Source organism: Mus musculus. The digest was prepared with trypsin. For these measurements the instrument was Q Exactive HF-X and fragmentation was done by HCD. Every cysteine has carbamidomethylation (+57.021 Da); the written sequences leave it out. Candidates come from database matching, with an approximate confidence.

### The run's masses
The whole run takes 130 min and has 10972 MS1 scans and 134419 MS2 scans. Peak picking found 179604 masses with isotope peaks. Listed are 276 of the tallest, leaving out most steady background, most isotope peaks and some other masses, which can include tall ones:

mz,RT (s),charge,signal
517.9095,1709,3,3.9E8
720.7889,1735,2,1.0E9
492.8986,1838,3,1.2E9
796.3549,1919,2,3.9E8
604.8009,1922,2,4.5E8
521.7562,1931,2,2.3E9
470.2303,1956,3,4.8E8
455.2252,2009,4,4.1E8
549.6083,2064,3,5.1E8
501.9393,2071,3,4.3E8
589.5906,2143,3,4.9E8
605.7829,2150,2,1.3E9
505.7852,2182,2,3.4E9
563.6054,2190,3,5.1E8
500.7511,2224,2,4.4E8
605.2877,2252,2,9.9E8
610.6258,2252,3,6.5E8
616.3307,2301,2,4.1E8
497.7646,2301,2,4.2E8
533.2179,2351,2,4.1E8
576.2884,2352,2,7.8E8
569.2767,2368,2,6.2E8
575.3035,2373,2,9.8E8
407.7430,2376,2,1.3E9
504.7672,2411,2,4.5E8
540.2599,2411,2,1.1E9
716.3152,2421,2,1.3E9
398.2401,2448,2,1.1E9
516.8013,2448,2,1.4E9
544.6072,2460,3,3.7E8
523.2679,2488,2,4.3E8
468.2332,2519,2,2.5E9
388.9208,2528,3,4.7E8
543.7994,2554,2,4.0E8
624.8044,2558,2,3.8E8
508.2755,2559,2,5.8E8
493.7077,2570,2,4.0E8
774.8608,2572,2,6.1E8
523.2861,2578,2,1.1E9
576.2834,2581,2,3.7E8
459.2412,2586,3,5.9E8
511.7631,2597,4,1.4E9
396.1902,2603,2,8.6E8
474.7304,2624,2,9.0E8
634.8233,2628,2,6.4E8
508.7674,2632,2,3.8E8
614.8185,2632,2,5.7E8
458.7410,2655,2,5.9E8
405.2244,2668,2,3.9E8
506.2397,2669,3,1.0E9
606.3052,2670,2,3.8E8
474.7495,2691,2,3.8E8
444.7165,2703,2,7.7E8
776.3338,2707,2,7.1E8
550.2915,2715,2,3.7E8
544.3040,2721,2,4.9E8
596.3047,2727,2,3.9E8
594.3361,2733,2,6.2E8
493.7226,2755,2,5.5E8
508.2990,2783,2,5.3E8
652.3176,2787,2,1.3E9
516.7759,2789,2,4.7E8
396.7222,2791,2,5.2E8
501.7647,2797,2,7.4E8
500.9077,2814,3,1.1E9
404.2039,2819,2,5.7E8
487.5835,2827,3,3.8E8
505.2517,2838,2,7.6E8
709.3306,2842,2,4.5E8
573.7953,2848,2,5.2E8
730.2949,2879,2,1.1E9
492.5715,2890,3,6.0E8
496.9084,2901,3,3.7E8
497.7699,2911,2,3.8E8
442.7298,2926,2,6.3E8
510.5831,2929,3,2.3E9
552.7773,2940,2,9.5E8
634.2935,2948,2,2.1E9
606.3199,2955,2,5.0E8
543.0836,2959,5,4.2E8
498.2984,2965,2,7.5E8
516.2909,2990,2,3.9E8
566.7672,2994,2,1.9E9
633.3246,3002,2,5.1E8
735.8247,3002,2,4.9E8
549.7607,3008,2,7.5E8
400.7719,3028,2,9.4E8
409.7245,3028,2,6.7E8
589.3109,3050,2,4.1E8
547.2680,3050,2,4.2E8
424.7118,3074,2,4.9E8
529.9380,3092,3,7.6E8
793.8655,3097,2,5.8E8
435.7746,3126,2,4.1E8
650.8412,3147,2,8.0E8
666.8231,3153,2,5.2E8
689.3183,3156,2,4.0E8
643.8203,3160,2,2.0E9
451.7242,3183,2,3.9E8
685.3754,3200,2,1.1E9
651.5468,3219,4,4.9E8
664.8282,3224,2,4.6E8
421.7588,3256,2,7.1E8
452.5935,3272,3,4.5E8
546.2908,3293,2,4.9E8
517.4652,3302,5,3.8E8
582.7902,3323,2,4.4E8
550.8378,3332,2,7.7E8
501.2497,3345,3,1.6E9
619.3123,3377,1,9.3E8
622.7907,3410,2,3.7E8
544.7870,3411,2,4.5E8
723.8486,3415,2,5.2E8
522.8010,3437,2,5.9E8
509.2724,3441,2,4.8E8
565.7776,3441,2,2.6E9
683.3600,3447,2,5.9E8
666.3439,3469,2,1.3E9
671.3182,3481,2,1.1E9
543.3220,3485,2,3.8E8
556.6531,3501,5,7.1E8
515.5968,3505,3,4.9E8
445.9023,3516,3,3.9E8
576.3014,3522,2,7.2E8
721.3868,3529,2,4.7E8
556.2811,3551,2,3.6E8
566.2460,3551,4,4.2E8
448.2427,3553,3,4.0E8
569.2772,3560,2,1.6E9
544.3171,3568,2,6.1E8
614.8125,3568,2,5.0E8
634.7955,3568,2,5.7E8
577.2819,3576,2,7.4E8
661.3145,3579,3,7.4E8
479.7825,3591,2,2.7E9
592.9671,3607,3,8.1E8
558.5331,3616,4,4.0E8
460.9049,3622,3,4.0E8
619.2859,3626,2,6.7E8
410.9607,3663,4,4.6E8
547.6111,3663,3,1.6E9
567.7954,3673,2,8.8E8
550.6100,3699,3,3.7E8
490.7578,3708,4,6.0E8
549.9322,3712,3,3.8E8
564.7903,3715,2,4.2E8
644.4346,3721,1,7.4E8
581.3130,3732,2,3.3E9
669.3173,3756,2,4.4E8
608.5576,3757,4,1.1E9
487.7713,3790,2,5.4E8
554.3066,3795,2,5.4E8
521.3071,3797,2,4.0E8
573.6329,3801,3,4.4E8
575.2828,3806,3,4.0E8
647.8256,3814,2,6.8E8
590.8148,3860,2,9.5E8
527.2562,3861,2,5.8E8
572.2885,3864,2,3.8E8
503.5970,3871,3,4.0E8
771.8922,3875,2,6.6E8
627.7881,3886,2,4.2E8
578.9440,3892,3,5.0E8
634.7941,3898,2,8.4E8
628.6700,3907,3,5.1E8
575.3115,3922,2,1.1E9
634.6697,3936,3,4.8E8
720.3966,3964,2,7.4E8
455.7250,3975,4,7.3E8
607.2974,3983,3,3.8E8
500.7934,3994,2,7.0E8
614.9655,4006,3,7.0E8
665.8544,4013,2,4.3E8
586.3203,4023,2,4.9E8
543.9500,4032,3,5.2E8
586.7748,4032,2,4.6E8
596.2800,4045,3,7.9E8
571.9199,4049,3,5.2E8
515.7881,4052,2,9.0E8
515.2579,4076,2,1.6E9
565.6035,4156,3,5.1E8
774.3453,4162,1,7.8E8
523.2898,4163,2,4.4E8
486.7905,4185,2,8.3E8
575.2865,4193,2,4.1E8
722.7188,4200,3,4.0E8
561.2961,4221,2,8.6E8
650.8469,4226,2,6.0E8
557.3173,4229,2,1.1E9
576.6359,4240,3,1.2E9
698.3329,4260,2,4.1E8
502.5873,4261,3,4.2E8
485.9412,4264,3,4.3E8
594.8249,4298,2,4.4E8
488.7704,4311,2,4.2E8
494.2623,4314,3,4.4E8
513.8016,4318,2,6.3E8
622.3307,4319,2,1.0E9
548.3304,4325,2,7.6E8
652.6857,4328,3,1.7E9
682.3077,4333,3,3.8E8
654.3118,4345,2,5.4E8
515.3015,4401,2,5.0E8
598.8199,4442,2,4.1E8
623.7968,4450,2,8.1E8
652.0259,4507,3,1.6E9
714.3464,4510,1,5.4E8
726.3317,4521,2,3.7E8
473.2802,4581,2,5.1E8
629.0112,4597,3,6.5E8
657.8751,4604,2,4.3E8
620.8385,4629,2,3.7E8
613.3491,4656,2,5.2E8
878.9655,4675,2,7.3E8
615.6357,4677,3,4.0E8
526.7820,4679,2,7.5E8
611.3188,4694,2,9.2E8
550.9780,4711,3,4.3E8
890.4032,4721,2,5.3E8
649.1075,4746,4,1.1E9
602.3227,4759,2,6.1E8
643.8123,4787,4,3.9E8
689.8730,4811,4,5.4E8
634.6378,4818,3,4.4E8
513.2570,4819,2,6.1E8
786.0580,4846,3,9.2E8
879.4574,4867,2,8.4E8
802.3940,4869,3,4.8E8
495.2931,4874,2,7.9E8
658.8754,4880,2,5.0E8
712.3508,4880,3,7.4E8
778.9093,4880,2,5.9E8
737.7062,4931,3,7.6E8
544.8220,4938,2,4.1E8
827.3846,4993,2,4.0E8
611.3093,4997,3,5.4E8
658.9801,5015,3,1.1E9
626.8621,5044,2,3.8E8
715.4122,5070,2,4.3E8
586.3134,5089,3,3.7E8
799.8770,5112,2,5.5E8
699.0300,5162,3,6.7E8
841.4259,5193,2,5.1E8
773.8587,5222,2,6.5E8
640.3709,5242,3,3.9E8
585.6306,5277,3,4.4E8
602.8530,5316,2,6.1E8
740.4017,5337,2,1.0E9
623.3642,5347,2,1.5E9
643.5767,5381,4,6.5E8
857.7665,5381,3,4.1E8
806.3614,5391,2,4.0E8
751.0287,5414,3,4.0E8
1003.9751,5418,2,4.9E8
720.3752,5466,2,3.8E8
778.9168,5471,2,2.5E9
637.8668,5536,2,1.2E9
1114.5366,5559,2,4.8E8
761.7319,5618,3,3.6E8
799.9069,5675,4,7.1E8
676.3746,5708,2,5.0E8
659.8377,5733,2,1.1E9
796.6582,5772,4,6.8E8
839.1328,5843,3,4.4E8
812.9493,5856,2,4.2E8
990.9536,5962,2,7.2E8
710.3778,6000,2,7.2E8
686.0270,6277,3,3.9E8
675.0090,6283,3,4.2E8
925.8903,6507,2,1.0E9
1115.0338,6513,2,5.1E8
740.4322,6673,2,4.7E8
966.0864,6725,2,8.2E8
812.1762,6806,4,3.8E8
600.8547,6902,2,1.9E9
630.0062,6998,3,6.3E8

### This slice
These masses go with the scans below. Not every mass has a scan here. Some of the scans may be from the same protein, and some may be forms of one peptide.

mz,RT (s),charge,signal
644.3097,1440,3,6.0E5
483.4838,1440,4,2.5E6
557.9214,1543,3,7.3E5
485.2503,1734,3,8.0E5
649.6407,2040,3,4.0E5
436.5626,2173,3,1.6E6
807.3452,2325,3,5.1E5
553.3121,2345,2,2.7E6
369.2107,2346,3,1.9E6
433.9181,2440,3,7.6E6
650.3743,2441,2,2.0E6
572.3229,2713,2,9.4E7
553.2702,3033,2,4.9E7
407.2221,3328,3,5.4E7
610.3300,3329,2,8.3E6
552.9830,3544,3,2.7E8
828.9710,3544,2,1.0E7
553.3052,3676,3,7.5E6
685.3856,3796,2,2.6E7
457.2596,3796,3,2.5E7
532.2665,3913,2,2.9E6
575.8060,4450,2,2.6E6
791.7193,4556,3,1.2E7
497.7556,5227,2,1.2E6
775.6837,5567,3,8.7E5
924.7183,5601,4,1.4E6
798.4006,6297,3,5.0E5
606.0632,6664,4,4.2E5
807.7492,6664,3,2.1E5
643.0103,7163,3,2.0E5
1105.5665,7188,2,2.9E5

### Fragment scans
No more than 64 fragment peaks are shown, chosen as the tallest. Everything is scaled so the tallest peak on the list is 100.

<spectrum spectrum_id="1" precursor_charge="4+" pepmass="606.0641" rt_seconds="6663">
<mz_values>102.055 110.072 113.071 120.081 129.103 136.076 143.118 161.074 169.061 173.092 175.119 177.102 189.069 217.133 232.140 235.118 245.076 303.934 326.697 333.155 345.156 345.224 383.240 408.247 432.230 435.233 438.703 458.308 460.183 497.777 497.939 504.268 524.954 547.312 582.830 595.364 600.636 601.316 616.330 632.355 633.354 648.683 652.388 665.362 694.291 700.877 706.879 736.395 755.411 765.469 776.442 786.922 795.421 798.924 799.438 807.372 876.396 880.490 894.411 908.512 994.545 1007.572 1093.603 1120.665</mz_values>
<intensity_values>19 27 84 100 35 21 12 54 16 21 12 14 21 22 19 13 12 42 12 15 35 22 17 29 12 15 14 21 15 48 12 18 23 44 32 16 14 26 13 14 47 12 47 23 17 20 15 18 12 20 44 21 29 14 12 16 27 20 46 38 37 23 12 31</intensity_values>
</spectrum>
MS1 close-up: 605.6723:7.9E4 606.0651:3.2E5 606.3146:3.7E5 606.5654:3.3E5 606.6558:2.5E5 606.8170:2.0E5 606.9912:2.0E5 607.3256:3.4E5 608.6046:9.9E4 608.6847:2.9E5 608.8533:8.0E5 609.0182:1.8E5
Assignments:
- 175.119: y1
- 232.140: y2
- 345.224: y3
- 458.308: y4
- 595.364: y5
- 652.388: y6
- 326.697: y6²⁺
- 765.469: y7
- 383.240: y7²⁺
- 880.490: y8
- 994.545: y9
- 497.777: y9²⁺
- 1093.603: y10
- 547.312: y10²⁺
- 582.830: y11²⁺
- 633.354: y12²⁺
- 706.879: y13²⁺
- 755.411: y14²⁺
- 798.924: y15²⁺
- 616.330: y17³⁺
- 648.683: y18³⁺
- 169.061: b2-H2O
- 460.183: b5-H2O
- 694.291: b7-H2O
- 807.372: b8-H2O
- 894.411: b9-H2O
- 102.055: a1
- 173.092: internal-TA
- 235.118: internal-PH
- 435.233: internal-SPHI
- 110.072: H immonium
- 120.081: F immonium
Putative IDs:
1. EGGFSPHISPFTAVNDLGHLLGR	confident, 99%

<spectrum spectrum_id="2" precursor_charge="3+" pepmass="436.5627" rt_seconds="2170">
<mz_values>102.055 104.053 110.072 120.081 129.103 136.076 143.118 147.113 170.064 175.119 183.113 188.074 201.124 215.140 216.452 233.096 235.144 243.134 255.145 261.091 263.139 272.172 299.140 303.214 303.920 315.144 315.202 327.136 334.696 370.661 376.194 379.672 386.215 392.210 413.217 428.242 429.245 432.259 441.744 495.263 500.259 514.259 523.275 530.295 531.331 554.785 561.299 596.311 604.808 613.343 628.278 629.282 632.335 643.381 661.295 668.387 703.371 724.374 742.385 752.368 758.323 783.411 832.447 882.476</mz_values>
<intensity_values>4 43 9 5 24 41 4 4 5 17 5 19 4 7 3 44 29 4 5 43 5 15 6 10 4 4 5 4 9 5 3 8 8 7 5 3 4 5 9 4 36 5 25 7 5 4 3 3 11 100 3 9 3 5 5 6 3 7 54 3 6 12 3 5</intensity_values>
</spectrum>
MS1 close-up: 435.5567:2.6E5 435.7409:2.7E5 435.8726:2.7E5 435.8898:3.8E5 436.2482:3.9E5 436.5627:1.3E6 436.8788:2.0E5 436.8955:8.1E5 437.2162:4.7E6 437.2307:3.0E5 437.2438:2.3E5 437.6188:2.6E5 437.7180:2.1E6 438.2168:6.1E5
Assignments:
- 175.119: y1
- 303.214: y2
- 432.259: y3
- 531.331: y4
- 668.387: y5
- 334.696: y5²⁺
- 783.411: y6
- 392.210: y6²⁺
- 882.476: y7
- 441.744: y7²⁺
- 523.275: y8²⁺
- 604.808: y9²⁺
- 263.139: b2
- 235.144: a2
- 102.055: E immonium
- 110.072: H immonium
- 136.076: Y immonium
Putative IDs:
1. VYYVDHVEKR	confident, 99%

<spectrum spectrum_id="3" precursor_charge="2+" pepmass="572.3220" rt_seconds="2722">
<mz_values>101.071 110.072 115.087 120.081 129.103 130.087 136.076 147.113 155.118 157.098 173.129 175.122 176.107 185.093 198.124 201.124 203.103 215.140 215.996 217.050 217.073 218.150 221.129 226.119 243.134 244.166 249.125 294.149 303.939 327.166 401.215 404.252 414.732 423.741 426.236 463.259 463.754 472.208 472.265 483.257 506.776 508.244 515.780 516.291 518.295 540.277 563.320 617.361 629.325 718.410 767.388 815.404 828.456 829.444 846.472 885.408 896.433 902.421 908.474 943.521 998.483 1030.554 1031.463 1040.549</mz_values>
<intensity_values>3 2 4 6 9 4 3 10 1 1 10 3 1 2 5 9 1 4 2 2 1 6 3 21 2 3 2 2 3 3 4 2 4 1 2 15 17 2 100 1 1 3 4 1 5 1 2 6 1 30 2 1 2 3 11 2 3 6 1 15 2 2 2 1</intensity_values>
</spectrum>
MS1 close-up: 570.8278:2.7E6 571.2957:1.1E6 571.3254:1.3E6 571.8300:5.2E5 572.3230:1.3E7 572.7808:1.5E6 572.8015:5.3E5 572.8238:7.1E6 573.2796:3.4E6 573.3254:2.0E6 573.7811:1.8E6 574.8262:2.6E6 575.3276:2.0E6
Assignments:
- 147.113: y1
- 218.150: y2
- 404.252: y4
- 518.295: y5
- 617.361: y6
- 718.410: y7
- 846.472: y8
- 423.741: y8²⁺
- 943.521: y9
- 472.265: y9²⁺
- 1030.554: y10
- 515.780: y10²⁺
- 201.124: b2
- 426.236: b4
- 129.103: y1-H2O
- 130.087: y1-NH3
- 828.456: y8-H2O
- 829.444: y8-NH3
- 414.732: y8-H2O²⁺
- 463.259: y9-H2O²⁺
- 463.754: y9-NH3²⁺
- 506.776: y10-H2O²⁺
- 173.129: a2
- 563.320: p-H2O²⁺
- 157.098: internal-SP-CO
- 185.093: internal-SP
- 198.124: internal-PQ-CO
- 226.119: internal-PQ
- 327.166: internal-PQT
- 540.277: internal-PQTVN
- 101.071: Q immonium
Putative IDs:
1. LSPQTVNSVAK	confident, 99%

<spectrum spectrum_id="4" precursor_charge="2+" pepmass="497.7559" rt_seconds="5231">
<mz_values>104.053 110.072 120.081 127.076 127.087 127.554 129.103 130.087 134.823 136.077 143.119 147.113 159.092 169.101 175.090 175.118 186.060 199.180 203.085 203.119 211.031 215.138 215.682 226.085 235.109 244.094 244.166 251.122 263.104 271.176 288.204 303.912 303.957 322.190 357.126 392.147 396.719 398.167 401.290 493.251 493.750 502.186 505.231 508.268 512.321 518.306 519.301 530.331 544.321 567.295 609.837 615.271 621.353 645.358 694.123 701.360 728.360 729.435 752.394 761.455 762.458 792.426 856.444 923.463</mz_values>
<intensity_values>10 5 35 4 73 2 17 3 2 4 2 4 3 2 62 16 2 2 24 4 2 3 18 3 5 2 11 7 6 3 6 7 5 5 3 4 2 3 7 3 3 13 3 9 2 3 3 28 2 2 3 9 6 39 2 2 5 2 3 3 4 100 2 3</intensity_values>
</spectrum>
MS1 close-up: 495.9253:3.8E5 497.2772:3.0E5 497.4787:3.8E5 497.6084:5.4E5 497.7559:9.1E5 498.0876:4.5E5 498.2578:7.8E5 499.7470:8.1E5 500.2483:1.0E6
Assignments:
- 175.118: y1
- 288.204: y2
- 401.290: y3
- 530.331: y4
- 645.358: y5
- 792.426: y6
- 396.719: y6²⁺
- 923.463: y7
- 203.085: b2
- 271.176: y2-NH3
- 512.321: y4-H2O
- 175.090: a2
- 235.109: internal-FD-CO
- 263.104: internal-FD
- 392.147: internal-FDE
- 505.231: internal-FDEI
- 104.053: M immonium
- 120.081: F immonium
Putative IDs:
1. AMFDEILR	confident, 99%

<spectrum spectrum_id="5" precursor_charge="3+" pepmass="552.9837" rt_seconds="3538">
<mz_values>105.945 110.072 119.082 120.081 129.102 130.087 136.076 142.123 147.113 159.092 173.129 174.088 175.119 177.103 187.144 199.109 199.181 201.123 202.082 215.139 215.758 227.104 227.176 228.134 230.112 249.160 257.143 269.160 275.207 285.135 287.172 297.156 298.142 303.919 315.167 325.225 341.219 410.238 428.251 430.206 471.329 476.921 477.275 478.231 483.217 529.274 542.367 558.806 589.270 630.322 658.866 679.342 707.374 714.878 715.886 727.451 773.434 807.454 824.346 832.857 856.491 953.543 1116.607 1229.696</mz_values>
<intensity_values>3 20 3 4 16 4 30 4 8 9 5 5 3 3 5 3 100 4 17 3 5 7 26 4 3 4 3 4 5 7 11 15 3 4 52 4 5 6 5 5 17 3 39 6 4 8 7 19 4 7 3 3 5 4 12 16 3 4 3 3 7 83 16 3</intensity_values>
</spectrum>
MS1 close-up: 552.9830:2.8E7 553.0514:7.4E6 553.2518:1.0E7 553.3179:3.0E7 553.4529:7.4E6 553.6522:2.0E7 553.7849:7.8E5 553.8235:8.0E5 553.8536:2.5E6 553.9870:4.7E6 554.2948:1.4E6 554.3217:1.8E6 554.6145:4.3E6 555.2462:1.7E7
Assignments:
- 147.113: y1
- 275.207: y2
- 471.329: y4
- 542.367: y5
- 727.451: y7
- 856.491: y8
- 953.543: y9
- 477.275: y9²⁺
- 1116.607: y10
- 558.806: y10²⁺
- 1229.696: y11
- 658.866: y12²⁺
- 715.886: y13²⁺
- 227.176: b2
- 341.219: b3
- 428.251: b4
- 129.102: y1-H2O
- 130.087: y1-NH3
- 707.374: y13-NH3²⁺
- 410.238: b4-H2O
- 199.181: a2
- 173.129: internal-SL-CO
- 174.088: internal-NS-CO
- 199.109: internal-PE-CO
- 201.123: internal-SL
- 202.082: internal-NS
- 227.104: internal-PE
- 228.134: internal-IN
- 297.156: internal-QAP
- 315.167: internal-INS
- 325.225: internal-PVK
- 478.231: internal-NSLY
- 483.217: internal-PEGQA
- 136.076: Y immonium
Putative IDs:
1. LINSLYPEGQAPVKK	confident, 99%

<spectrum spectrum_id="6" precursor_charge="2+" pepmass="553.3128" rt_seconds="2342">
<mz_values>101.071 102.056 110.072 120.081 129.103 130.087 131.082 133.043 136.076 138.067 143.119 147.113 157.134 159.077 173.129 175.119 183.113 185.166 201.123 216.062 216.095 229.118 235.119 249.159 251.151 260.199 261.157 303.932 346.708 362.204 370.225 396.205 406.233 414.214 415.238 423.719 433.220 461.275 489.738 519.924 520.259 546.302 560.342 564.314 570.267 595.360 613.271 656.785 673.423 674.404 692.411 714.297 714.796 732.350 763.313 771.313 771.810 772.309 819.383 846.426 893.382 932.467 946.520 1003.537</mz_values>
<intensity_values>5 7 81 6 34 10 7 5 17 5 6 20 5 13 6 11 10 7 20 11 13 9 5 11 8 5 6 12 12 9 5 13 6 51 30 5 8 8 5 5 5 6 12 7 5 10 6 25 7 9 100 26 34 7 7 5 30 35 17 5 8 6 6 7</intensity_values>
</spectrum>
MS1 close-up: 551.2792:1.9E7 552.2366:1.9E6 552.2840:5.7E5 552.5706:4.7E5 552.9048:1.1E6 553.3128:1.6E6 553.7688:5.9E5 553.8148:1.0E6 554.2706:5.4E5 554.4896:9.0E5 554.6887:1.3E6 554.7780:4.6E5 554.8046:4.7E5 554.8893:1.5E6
Assignments:
- 147.113: y1
- 260.199: y2
- 595.360: y5
- 692.411: y6
- 346.708: y6²⁺
- 415.238: y7²⁺
- 414.214: b3
- 846.426: b7
- 423.719: b7²⁺
- 129.103: y1-H2O
- 130.087: y1-NH3
- 674.404: y6-H2O
- 406.233: y7-H2O²⁺
- 396.205: b3-H2O
- 249.159: a2
- 235.119: internal-HP
- 251.151: internal-LH
- 433.220: internal-HPPT
- 546.302: internal-PPTHL
- 110.072: H immonium
- 136.076: Y immonium
Putative IDs:
1. YLHPPTHLK	confident, 99%
Probable co-eluting peptide: TGGSEIVVTNK, charge 2, m/z 552.80; its peaks: b2 159.077, y2 261.157, y3 362.204, y4 461.275, y5 560.342, y6 673.423, y9 946.520, y10 1003.537

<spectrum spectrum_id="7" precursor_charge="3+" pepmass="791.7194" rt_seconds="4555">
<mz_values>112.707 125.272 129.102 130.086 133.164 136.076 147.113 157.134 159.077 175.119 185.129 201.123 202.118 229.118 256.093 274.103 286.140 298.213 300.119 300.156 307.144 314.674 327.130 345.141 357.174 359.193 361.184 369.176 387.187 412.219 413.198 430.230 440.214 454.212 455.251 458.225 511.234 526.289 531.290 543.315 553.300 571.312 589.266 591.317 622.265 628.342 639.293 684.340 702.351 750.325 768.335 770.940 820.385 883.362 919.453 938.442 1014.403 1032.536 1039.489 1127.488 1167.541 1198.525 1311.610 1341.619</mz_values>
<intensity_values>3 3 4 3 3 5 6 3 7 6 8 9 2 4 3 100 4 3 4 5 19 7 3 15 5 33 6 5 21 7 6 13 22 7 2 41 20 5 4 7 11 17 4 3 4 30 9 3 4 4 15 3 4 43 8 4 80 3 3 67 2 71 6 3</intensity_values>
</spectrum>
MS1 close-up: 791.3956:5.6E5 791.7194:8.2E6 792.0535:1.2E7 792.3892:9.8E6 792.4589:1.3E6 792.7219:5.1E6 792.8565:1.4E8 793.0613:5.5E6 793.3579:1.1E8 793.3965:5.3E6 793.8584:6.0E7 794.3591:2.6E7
Assignments: no ion series assigned
Putative IDs: not identified

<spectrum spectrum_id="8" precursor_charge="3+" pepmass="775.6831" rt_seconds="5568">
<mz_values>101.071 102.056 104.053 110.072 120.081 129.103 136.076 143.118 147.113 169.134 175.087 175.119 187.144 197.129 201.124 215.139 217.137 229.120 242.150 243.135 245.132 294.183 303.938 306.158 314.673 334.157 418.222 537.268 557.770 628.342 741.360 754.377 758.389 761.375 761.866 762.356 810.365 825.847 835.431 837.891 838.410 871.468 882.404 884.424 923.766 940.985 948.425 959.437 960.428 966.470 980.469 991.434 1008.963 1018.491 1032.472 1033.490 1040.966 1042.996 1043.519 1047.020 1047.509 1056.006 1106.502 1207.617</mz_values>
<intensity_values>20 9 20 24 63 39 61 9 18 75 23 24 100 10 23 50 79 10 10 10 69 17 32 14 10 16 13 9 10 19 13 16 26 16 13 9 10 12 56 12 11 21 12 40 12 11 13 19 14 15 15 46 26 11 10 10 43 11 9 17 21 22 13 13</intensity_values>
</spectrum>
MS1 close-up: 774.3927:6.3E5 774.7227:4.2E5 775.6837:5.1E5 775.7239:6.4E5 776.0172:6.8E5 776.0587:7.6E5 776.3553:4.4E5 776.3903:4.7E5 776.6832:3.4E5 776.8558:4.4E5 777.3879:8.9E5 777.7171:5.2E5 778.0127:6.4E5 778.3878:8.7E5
Assignments:
- 147.113: y1
- 294.183: y2
- 537.268: y4
- 741.360: y6
- 825.847: y14²⁺
- 882.404: y15²⁺
- 991.434: y17²⁺
- 1040.966: y18²⁺
- 1106.502: y19²⁺
- 245.132: b2
- 129.103: y1-H2O
- 334.157: y5-NH3²⁺
- 959.437: y17-CH4SO²⁺
- 1008.963: y18-CH4SO²⁺
- 1043.519: b9-H2O
- 217.137: a2
- 102.056: E immonium
- 104.053: M immonium
- 120.081: F immonium
Putative IDs:
1. LMVSMLDRDMSGTM(ox)GFNEFK	tentative, 45%
2. LMVSMLDRDM(ox)SGTMGFNEFK	tentative, 40%
Localization is not certain.

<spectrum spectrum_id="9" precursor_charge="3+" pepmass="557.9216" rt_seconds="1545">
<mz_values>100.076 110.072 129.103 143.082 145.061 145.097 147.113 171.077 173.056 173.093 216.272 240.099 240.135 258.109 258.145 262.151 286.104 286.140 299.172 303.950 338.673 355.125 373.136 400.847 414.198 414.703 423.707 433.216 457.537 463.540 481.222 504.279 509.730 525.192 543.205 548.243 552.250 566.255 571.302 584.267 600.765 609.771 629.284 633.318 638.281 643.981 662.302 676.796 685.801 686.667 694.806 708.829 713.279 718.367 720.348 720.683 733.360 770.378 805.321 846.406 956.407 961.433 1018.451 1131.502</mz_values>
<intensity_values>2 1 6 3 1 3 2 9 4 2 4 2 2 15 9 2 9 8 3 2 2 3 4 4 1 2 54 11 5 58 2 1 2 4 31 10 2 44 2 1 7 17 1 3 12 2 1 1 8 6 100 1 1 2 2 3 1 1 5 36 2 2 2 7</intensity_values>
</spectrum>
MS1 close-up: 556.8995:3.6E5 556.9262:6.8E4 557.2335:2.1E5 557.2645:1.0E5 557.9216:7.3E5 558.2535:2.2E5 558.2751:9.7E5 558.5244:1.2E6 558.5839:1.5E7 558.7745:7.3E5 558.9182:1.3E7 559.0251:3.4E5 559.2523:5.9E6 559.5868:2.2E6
Assignments:
- 262.151: y2
- 504.279: y4
- 633.318: y5
- 770.378: y6
- 584.267: y10²⁺
- 805.321: b7
- 552.250: p-NH3³⁺
- 110.072: H immonium
Putative IDs:
1. RCTSEGNPHELESR	fairly confident, 90%

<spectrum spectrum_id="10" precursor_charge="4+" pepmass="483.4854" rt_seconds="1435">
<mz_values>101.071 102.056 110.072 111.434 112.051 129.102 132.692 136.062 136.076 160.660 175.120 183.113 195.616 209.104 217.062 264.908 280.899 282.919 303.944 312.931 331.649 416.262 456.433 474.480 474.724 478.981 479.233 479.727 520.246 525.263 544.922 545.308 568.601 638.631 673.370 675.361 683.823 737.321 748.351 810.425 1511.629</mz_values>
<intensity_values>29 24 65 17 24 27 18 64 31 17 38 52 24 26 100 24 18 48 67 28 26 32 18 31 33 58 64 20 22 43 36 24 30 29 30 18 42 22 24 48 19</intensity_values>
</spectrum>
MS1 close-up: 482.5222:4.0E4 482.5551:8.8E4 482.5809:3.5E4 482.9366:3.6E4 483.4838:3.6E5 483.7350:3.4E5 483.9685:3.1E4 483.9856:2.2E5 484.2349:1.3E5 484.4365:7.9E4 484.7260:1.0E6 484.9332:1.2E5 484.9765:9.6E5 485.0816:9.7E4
Assignments:
- 175.120: y1
- 416.262: y3
- 545.308: y4
- 673.370: y5
- 810.425: y6
- 683.823: y11²⁺
- 748.351: y12²⁺
- 544.922: y13³⁺
- 568.601: y14³⁺
- 737.321: b7
- 525.263: y8-NH3²⁺
- 331.649: b6-H2O²⁺
- 101.071: a1
- 478.981: p-H2O⁴⁺
- 479.233: p-NH3⁴⁺
- 209.104: internal-AH
- 102.056: E immonium
- 110.072: H immonium
Putative IDs:
1. QVAHEDGQQQHQEQLR	confident, 99%

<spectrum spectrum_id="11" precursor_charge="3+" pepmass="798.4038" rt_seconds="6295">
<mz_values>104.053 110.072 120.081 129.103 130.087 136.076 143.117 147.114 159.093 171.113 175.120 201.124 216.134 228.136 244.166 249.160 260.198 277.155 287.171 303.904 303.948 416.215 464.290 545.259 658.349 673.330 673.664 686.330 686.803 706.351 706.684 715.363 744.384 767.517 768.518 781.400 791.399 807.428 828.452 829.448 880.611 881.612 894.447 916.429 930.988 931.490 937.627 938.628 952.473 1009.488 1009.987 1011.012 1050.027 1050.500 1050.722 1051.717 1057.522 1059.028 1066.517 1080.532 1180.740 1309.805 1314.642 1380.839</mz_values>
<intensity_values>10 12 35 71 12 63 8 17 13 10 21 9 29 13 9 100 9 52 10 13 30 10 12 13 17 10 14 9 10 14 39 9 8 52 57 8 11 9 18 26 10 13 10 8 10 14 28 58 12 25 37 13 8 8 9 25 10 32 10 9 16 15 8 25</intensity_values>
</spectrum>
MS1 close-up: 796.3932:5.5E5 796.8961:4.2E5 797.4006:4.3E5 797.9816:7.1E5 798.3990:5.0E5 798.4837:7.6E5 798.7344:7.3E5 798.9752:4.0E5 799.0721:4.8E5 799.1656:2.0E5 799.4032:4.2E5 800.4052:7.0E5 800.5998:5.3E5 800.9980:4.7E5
Assignments:
- 147.114: y1
- 260.198: y2
- 464.290: y4
- 1066.517: y9
- 952.473: y17²⁺
- 1009.488: y18²⁺
- 673.330: y18³⁺
- 1059.028: y19²⁺
- 706.351: y19³⁺
- 277.155: b2
- 129.103: y1-H2O
- 130.087: y1-NH3
- 1050.027: y19-H2O²⁺
- 1050.500: y19-NH3²⁺
- 249.160: a2
- 104.053: M immonium
- 110.072: H immonium
- 120.081: F immonium
- 136.076: Y immonium
- 673.664: y18³⁺ iso1
- 1009.987: y18²⁺ iso1
Putative IDs:
1. YIVNGSHEAN(deam)KLQDMLDGFIK	tentative, 60%
2. YIVN(deam)GSHEANKLQDMLDGFIK	doubtful, 15%
Localization is not certain.

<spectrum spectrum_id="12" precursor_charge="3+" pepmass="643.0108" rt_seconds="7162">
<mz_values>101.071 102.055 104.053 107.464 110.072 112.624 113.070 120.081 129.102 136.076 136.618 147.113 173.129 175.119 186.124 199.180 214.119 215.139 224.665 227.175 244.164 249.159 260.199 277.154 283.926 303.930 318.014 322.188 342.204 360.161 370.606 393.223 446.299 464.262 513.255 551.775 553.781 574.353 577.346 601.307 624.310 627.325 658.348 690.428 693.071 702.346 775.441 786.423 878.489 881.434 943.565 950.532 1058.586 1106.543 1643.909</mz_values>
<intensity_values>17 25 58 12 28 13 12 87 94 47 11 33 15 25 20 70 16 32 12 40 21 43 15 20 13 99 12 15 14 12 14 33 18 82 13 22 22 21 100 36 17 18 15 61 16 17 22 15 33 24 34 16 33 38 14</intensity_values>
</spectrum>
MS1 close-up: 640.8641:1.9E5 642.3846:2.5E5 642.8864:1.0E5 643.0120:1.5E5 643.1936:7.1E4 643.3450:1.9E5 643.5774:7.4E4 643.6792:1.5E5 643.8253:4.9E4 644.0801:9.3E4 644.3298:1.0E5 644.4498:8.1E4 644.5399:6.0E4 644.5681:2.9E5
Assignments:
- 175.119: y1
- 322.188: y2
- 393.223: y3
- 464.262: y4
- 577.346: y5
- 690.428: y6
- 878.489: y8
- 277.154: b2
- 881.434: b7
- 1106.543: b10
- 553.781: b10²⁺
- 249.159: a2
- 199.180: internal-LL-CO
- 227.175: internal-LL
- 104.053: M immonium
- 120.081: F immonium
- 136.076: Y immonium
Putative IDs:
1. LYFKVDDPAGMLLAAFR	confident, 99%

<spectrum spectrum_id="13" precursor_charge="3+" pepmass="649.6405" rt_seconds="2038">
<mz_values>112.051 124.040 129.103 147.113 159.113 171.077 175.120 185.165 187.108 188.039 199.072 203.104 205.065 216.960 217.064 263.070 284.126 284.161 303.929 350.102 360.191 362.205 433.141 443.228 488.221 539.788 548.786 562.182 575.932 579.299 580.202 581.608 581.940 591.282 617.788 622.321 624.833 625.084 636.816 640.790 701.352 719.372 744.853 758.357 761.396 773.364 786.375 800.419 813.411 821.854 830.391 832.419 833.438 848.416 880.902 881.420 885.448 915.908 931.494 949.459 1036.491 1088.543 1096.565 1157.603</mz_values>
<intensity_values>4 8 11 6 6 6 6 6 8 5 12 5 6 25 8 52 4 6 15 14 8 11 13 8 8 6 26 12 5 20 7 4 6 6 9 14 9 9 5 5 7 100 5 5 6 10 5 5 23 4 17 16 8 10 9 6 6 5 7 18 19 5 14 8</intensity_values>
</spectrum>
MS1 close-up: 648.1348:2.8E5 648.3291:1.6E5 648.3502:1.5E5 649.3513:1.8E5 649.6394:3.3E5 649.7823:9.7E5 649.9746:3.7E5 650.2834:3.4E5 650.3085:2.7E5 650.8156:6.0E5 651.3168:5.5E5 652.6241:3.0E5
Assignments:
- 175.120: y1
- 761.396: y7
- 832.419: y8
- 931.494: y9
- 1157.603: y11
- 579.299: y11²⁺
- 636.816: y12²⁺
- 744.853: y14²⁺
- 773.364: y15²⁺
- 830.391: y16²⁺
- 880.902: y17²⁺
- 187.108: b2
- 821.854: y16-NH3²⁺
- 915.908: y18-NH3²⁺
- 159.113: a2
Putative IDs:
1. VSTNGSEDPEVAASGENKR	confident, 99%
Probable co-eluting peptide: M(ox)DSTEPPYSQK, charge 2, m/z 649.78; its peaks: y1 147.113, b2 263.070, b3 350.102, y3 362.205, y5 622.321, y6 719.372, y7 848.416

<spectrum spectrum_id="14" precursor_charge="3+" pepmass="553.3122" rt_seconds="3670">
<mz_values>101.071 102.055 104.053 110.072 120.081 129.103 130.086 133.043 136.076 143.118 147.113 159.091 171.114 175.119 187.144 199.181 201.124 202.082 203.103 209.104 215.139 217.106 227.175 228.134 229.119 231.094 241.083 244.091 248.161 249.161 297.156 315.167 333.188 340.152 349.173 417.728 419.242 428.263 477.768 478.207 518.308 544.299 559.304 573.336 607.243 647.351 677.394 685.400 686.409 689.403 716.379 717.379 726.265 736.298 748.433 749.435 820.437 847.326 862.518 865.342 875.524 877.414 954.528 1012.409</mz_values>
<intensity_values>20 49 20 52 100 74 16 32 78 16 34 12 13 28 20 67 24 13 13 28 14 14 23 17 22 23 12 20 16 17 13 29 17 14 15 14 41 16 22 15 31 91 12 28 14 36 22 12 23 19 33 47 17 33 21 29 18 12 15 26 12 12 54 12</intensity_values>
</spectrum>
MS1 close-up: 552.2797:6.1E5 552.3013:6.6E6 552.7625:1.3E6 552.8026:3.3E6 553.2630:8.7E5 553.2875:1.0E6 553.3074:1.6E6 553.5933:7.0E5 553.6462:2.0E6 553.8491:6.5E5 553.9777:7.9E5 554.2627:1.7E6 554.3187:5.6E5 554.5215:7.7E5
Compared with scan 5, this peptide measures about 0.99 Da heavier. The peaks in common include that scan's b2 and y1. Shifted by that mass, divided by the ion's charge: that scan's y9 to 954.528, y9²⁺ to 477.768, y10²⁺ to 559.304, y13²⁺ to 716.379.
Assignments:
- 147.113: y1
- 954.528: y9
- 477.768: y9²⁺
- 559.304: y10²⁺
- 716.379: y13²⁺
- 227.175: b2
- 129.103: y1-H2O
- 130.086: y1-NH3
- 199.181: a2
- 102.055: E immonium
- 136.076: Y immonium
Putative IDs:
1. LINSLYPEGQ(deam)APVKK	tentative, 50%

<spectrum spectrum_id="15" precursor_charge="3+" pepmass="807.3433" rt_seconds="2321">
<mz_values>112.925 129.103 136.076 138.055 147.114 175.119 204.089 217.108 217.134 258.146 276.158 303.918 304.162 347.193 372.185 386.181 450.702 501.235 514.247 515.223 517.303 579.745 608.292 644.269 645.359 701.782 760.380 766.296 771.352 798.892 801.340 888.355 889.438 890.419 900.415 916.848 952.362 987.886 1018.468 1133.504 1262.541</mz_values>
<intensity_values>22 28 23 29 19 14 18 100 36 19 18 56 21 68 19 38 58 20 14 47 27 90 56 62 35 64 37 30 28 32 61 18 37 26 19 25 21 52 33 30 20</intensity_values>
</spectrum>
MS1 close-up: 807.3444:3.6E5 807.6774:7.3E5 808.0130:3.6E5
Assignments:
- 147.114: y1
- 276.158: y2
- 347.193: y3
- 517.303: y5
- 645.359: y7
- 760.380: y8
- 889.438: y9
- 1018.468: y10
- 1133.504: y11
- 1262.541: y12
- 608.292: b5
- 771.352: b6
- 386.181: b6²⁺
- 450.702: b7²⁺
- 515.223: b8²⁺
- 579.745: b9²⁺
- 644.269: b10²⁺
- 701.782: b11²⁺
- 766.296: b12²⁺
- 916.848: b15²⁺
- 952.362: b16²⁺
- 987.886: b17²⁺
- 129.103: y1-H2O
- 258.146: y2-H2O
- 372.185: y8-NH3²⁺
- 501.235: y10-NH3²⁺
- 801.340: p-H2O³⁺
- 136.076: Y immonium
Putative IDs:
1. GRQEHYEEEEDEEDGAAVAEK	confident, 99%

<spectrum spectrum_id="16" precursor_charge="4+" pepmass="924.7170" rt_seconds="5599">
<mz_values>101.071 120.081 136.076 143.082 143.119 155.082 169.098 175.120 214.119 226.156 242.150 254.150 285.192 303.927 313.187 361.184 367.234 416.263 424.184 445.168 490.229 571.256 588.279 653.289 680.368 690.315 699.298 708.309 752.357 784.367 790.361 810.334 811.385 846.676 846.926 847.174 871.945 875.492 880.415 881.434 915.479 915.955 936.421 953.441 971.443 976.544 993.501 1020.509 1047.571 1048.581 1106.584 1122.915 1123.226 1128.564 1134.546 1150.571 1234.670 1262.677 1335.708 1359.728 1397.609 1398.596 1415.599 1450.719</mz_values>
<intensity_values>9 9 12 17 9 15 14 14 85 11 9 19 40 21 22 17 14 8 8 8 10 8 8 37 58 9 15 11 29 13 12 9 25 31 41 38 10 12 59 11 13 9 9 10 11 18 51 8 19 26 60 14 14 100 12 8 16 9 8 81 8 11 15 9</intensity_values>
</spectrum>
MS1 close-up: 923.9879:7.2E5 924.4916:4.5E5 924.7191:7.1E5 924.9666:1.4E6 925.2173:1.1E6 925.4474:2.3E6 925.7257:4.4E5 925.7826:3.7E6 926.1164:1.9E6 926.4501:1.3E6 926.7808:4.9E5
Assignments:
- 1128.564: y29³⁺
- 143.082: b2
- 214.119: b3
- 313.187: b4
- 846.926: y15-NH3²⁺
- 285.192: a4
- 242.150: internal-AAV
- 367.234: internal-AVPV
- 101.071: Q immonium
- 120.081: F immonium
Putative IDs:
1. AAAVPVEFKEHHLSEVQNMASEEKLEQVLSSMK	tentative, 60%

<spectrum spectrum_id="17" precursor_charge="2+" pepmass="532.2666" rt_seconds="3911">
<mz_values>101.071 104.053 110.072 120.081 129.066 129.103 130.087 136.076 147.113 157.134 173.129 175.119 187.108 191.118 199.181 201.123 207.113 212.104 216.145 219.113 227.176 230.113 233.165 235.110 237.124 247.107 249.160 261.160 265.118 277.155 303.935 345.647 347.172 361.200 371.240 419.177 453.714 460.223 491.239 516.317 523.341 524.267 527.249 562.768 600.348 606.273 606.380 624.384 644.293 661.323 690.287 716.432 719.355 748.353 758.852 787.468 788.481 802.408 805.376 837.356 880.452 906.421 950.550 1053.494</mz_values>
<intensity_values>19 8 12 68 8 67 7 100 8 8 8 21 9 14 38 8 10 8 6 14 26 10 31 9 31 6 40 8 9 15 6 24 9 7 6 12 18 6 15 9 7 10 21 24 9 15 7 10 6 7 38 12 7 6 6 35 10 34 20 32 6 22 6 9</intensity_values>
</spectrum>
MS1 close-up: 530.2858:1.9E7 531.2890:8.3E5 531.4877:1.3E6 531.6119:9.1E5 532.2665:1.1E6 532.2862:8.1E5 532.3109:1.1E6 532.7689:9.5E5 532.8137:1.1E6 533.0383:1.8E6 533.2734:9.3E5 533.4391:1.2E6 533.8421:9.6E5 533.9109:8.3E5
Assignments:
- 175.119: y1
- 690.287: y5
- 345.647: y5²⁺
- 837.356: y6
- 227.176: b2
- 199.181: a2
- 120.081: F immonium
Putative IDs:
1. LIFPECER	fairly confident, 95%

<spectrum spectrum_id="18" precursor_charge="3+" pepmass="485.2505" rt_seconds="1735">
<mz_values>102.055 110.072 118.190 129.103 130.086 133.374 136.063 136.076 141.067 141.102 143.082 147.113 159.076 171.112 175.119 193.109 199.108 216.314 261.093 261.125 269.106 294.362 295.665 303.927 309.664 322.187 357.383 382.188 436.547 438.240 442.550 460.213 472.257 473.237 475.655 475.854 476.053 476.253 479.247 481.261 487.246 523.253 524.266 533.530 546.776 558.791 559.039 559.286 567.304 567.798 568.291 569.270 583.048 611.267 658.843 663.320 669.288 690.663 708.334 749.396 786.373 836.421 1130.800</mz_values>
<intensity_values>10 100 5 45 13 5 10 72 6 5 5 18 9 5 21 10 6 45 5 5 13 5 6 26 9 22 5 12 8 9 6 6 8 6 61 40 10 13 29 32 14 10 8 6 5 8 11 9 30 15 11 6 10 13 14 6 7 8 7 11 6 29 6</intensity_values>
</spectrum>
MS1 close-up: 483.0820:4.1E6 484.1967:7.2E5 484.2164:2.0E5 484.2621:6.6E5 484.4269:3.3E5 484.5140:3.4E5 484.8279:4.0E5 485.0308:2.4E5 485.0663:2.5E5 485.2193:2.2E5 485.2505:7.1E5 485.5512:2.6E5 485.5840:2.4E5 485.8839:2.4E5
Assignments:
- 147.113: y1
- 749.396: y6
- 836.421: y7
- 487.246: y8²⁺
- 658.843: y11²⁺
- 269.106: b2
- 382.188: b3
- 481.261: b4
- 309.664: b5²⁺
- 524.266: b9²⁺
- 129.103: y1-H2O
- 130.086: y1-NH3
- 479.247: p-H2O³⁺
- 102.055: E immonium
- 110.072: H immonium
- 136.076: Y immonium
Putative IDs:
1. HMLVHSGERPYK	confident, 99%

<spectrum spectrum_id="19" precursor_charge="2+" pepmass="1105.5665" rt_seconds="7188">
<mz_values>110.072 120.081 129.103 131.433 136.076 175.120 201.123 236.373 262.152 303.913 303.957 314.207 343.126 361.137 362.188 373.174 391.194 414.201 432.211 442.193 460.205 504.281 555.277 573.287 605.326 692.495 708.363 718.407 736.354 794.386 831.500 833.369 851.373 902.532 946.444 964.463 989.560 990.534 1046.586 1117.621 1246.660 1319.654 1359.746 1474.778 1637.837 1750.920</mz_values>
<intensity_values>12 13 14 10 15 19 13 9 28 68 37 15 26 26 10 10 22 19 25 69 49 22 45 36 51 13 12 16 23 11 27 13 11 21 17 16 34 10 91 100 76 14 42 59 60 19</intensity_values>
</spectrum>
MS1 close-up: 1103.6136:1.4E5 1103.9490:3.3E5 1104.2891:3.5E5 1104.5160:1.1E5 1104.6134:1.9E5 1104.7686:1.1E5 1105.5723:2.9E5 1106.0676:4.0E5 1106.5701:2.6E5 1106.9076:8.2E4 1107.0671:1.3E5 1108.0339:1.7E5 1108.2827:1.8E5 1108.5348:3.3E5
Assignments:
- 175.120: y1
- 262.152: y2
- 391.194: y3
- 504.281: y4
- 605.326: y5
- 718.407: y6
- 831.500: y7
- 902.532: y8
- 989.560: y9
- 1046.586: y10
- 1117.621: y11
- 1246.660: y12
- 1359.746: y13
- 1474.778: y14
- 1637.837: y15
- 1750.920: y16
- 361.137: b4
- 460.205: b5
- 573.287: b6
- 736.354: b7
- 851.373: b8
- 964.463: b9
- 343.126: b4-H2O
- 442.193: b5-H2O
- 555.277: b6-H2O
- 833.369: b8-H2O
- 946.444: b9-H2O
- 432.211: a5
- 201.123: internal-TV
- 314.207: internal-TVL
- 373.174: internal-GDTV
- 136.076: Y immonium
Putative IDs:
1. SGDTVLYDLEAGSALLTLESR	confident, 99%

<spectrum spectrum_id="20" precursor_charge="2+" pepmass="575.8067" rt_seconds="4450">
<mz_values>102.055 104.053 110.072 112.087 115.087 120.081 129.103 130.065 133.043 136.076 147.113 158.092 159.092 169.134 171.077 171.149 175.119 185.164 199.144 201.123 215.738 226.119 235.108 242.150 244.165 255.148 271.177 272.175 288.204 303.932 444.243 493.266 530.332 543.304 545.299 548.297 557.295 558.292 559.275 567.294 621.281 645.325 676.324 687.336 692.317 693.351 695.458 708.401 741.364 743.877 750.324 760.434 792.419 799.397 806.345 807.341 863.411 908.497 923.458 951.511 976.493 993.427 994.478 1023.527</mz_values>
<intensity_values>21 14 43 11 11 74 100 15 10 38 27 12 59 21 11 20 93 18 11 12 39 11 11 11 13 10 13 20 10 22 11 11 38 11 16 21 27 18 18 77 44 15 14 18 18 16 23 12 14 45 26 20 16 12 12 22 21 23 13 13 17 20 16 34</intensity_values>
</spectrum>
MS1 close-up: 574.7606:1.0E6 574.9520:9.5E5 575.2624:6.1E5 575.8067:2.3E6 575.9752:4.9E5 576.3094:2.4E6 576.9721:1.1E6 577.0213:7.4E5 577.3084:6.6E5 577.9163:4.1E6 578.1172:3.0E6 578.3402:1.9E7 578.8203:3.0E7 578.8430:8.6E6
Relative to scan 4, this peptide measures about 156.10 Da heavier. The peaks in common include that scan's y1, y2, y4, y6 and y7.
Assignments:
- 175.119: y1
- 288.204: y2
- 530.332: y4
- 792.419: y6
- 923.458: y7
- 621.281: b5
- 750.324: b6
- 863.411: b7
- 976.493: b8
- 158.092: y1-NH3
- 271.177: y2-NH3
- 567.294: p-NH3²⁺
- 102.055: E immonium
- 104.053: M immonium
- 112.087: R-NH3 immonium
- 120.081: F immonium
Putative IDs:
1. RAMFDEILR	confident, 99%

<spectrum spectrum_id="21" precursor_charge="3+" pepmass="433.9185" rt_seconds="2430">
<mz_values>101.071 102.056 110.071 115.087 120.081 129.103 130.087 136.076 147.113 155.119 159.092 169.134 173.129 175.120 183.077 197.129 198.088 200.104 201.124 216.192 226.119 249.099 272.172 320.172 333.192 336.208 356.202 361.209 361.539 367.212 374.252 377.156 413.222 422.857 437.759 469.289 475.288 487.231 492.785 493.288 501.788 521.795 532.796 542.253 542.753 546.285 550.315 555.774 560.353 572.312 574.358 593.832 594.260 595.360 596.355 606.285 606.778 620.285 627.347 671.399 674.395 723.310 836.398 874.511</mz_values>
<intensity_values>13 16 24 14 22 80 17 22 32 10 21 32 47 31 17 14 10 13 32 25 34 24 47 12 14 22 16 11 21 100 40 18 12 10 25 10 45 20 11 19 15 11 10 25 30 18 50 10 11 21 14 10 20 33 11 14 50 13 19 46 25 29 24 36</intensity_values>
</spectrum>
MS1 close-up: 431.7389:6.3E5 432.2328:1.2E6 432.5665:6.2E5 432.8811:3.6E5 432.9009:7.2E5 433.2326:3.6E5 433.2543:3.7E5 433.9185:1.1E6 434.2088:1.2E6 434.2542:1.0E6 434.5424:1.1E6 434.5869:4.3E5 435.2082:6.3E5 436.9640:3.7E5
Compared with scan 3, the neutral mass is about 156.10 Da heavier. Shared peaks include that scan's b2. Shifted by that mass, divided by the ion's charge: that scan's y2 to 374.252 (y3 here), y4 to 560.353 (y5 here), y5 to 674.395 (y6 here), y7 to 874.511 (y8 here), y8²⁺ to 501.788 (y9²⁺ here).
Assignments:
- 175.120: y1
- 374.252: y3
- 560.353: y5
- 674.395: y6
- 874.511: y8
- 437.759: y8²⁺
- 501.788: y9²⁺
- 550.315: y10²⁺
- 367.212: y10³⁺
- 593.832: y11²⁺
- 201.124: b2
- 492.785: y9-H2O²⁺
- 173.129: a2
- 101.071: Q immonium
Putative IDs:
1. LSPQTVNSVAKR	confident, 99%

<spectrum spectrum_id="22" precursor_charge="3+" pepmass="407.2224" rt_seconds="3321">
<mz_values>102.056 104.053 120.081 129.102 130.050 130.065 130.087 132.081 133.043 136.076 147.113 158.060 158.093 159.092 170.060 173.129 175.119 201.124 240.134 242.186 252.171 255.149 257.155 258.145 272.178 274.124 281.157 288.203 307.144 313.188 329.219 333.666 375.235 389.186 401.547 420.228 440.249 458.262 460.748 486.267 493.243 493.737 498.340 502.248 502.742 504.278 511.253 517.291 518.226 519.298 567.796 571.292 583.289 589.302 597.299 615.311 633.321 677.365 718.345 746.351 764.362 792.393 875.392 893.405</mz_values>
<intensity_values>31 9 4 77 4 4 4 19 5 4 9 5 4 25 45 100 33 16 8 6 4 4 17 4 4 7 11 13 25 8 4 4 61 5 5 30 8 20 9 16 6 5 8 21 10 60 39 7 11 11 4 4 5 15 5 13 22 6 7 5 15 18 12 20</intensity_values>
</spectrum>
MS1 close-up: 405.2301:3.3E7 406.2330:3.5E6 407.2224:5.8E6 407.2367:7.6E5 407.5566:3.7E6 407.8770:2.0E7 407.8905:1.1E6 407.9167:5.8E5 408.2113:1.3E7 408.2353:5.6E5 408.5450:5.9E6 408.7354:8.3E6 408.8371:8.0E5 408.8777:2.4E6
Assignments:
- 147.113: y1
- 307.144: y2
- 420.228: y3
- 519.298: y4
- 677.365: y6
- 792.393: y7
- 460.748: y8²⁺
- 517.291: y9²⁺
- 129.102: y1-H2O
- 130.087: y1-NH3
- 583.289: b5-NH3
- 272.178: a2
- 401.547: p-NH3³⁺
- 133.043: C(cam) immonium
- 159.092: W immonium
Putative IDs:
1. WLKDGTVLCK	confident, 99%
Probable co-eluting peptide: SLKEMEESIR, charge 3, m/z 407.88; its peaks: y1 175.119, b2 201.124, y2 288.203, b3 329.219, y3 375.235, b4 458.262, y4 504.278, b5 589.302, y5 633.321, b6 718.345, y6 764.362, y7 893.405

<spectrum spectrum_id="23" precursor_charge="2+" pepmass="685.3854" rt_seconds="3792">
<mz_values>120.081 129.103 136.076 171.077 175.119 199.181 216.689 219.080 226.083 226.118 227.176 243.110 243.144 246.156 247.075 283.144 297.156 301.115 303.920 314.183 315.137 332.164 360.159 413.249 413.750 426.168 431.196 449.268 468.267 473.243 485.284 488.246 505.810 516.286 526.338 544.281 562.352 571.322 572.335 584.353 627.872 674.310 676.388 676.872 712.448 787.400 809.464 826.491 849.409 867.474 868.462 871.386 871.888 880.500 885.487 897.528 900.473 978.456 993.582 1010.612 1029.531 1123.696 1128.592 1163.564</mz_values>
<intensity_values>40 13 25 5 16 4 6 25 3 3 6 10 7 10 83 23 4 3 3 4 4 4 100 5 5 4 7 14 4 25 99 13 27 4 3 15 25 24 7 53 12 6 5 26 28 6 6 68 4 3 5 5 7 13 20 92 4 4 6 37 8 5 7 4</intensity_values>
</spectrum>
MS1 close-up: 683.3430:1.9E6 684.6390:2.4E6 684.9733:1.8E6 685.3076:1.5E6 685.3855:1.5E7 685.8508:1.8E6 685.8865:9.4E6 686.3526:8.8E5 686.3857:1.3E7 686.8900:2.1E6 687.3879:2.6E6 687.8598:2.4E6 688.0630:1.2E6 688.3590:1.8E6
Assignments:
- 175.119: y1
- 246.156: y2
- 485.284: y5
- 584.353: y6
- 712.448: y7
- 826.491: y8
- 413.750: y8²⁺
- 897.528: y9
- 449.268: y9²⁺
- 1010.612: y10
- 505.810: y10²⁺
- 1123.696: y11
- 562.352: y11²⁺
- 627.872: y12²⁺
- 247.075: b2
- 360.159: b3
- 473.243: b4
- 544.281: b5
- 885.487: b8
- 809.464: y8-NH3
- 880.500: y9-NH3
- 993.582: y10-NH3
- 867.474: b8-H2O
- 868.462: b8-NH3
- 219.080: a2
- 332.164: a3
- 516.286: a5
- 676.388: p-H2O²⁺
- 676.872: p-NH3²⁺
- 199.181: internal-LL-CO
- 227.176: internal-LL
- 243.144: internal-NK
- 314.183: internal-ANK
- 413.249: internal-ANKV
Putative IDs:
1. DMLLANKVPAAAR	confident, 99%
Probable co-eluting peptide: FYDANYDGKEYDPVEAR, charge 3, m/z 684.64; its peaks: b3 426.168, y5 571.322, y7 849.409, y8 978.456, y10 1163.564

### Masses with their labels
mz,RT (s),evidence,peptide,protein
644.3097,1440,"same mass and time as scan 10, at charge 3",QVAHEDGQQQHQEQLR,Golim4
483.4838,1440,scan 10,QVAHEDGQQQHQEQLR,Golim4
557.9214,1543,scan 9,RCTSEGNPHELESR,Strn4
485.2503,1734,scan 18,HMLVHSGERPYK,Rreb1
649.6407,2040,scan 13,VSTNGSEDPEVAASGENKR,Itch
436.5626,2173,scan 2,VYYVDHVEKR,Itch
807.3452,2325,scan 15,GRQEHYEEEEDEEDGAAVAEK,Golim4
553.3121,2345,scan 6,YLHPPTHLK,Mbnl2
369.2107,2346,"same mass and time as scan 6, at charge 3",YLHPPTHLK,Mbnl2
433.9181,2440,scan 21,LSPQTVNSVAKR,Sri
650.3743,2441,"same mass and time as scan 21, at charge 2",LSPQTVNSVAKR,Sri
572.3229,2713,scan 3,LSPQTVNSVAK,Sri
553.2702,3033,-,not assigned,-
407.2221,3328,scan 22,WLKDGTVLCK,Tagln2
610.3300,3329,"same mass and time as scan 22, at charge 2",WLKDGTVLCK,Tagln2
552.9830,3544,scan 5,LINSLYPEGQAPVKK,Tagln2
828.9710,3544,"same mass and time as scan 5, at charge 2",LINSLYPEGQAPVKK,Tagln2
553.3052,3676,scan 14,LINSLYPEGQ(deam)APVKK (uncertain),"Tagln2, if the peptide is right"
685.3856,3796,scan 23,DMLLANKVPAAAR,Rplp0
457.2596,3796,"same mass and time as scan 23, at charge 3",DMLLANKVPAAAR,Rplp0
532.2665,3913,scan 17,LIFPECER,Gucy1a1
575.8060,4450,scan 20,RAMFDEILR,Hs1bp3
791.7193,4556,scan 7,not assigned,-
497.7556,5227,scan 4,AMFDEILR,Hs1bp3
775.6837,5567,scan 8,LMVSMLDRDMSGTM(ox)GFNEFK (site uncertain),Sri
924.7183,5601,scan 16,AAAVPVEFKEHHLSEVQNMASEEKLEQVLSSMK (uncertain),"Idh3b, if the peptide is right"
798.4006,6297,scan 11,YIVNGSHEAN(deam)KLQDMLDGFIK (uncertain),"Eif5, if the peptide is right"
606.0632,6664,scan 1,EGGFSPHISPFTAVNDLGHLLGR,Ndufaf5
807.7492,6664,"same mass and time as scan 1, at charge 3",EGGFSPHISPFTAVNDLGHLLGR,Ndufaf5
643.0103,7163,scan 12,LYFKVDDPAGMLLAAFR,Tapbp
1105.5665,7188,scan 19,SGDTVLYDLEAGSALLTLESR,Strn4

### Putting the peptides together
- Scans 2 and 13: 2 peptides of E3 ubiquitin-protein ligase Itchy (Itch, Q8C863). These scans cover residues 175-193 and 303-312 of its 864 residues.
- Scans 3, 8 and 21: 3 peptides of Sorcin (Sri, Q6P069). These scans cover residues 77-96 and 136-147 of its 198 residues.
- Scans 4 and 20: 2 peptides of HCLS1-binding protein 3 (Hs1bp3, Q3TC93). These scans cover residues 109-117 of its 395 residues.
- Scans 5 and 22: 2 peptides of Transgelin-2 (Tagln2, Q9WVA4). These scans cover residues 55-79 of its 199 residues. Scan 14 may belong here too.
- Scans 9 and 19: 2 peptides of Striatin-4 (Strn4, P58404). These scans cover residues 336-349 and 619-639 of its 760 residues.
- Scans 10 and 15: 2 peptides of Golgi integral membrane protein 4 (Golim4, Q8BXA1). These scans cover residues 425-440 and 628-648 of its 655 residues.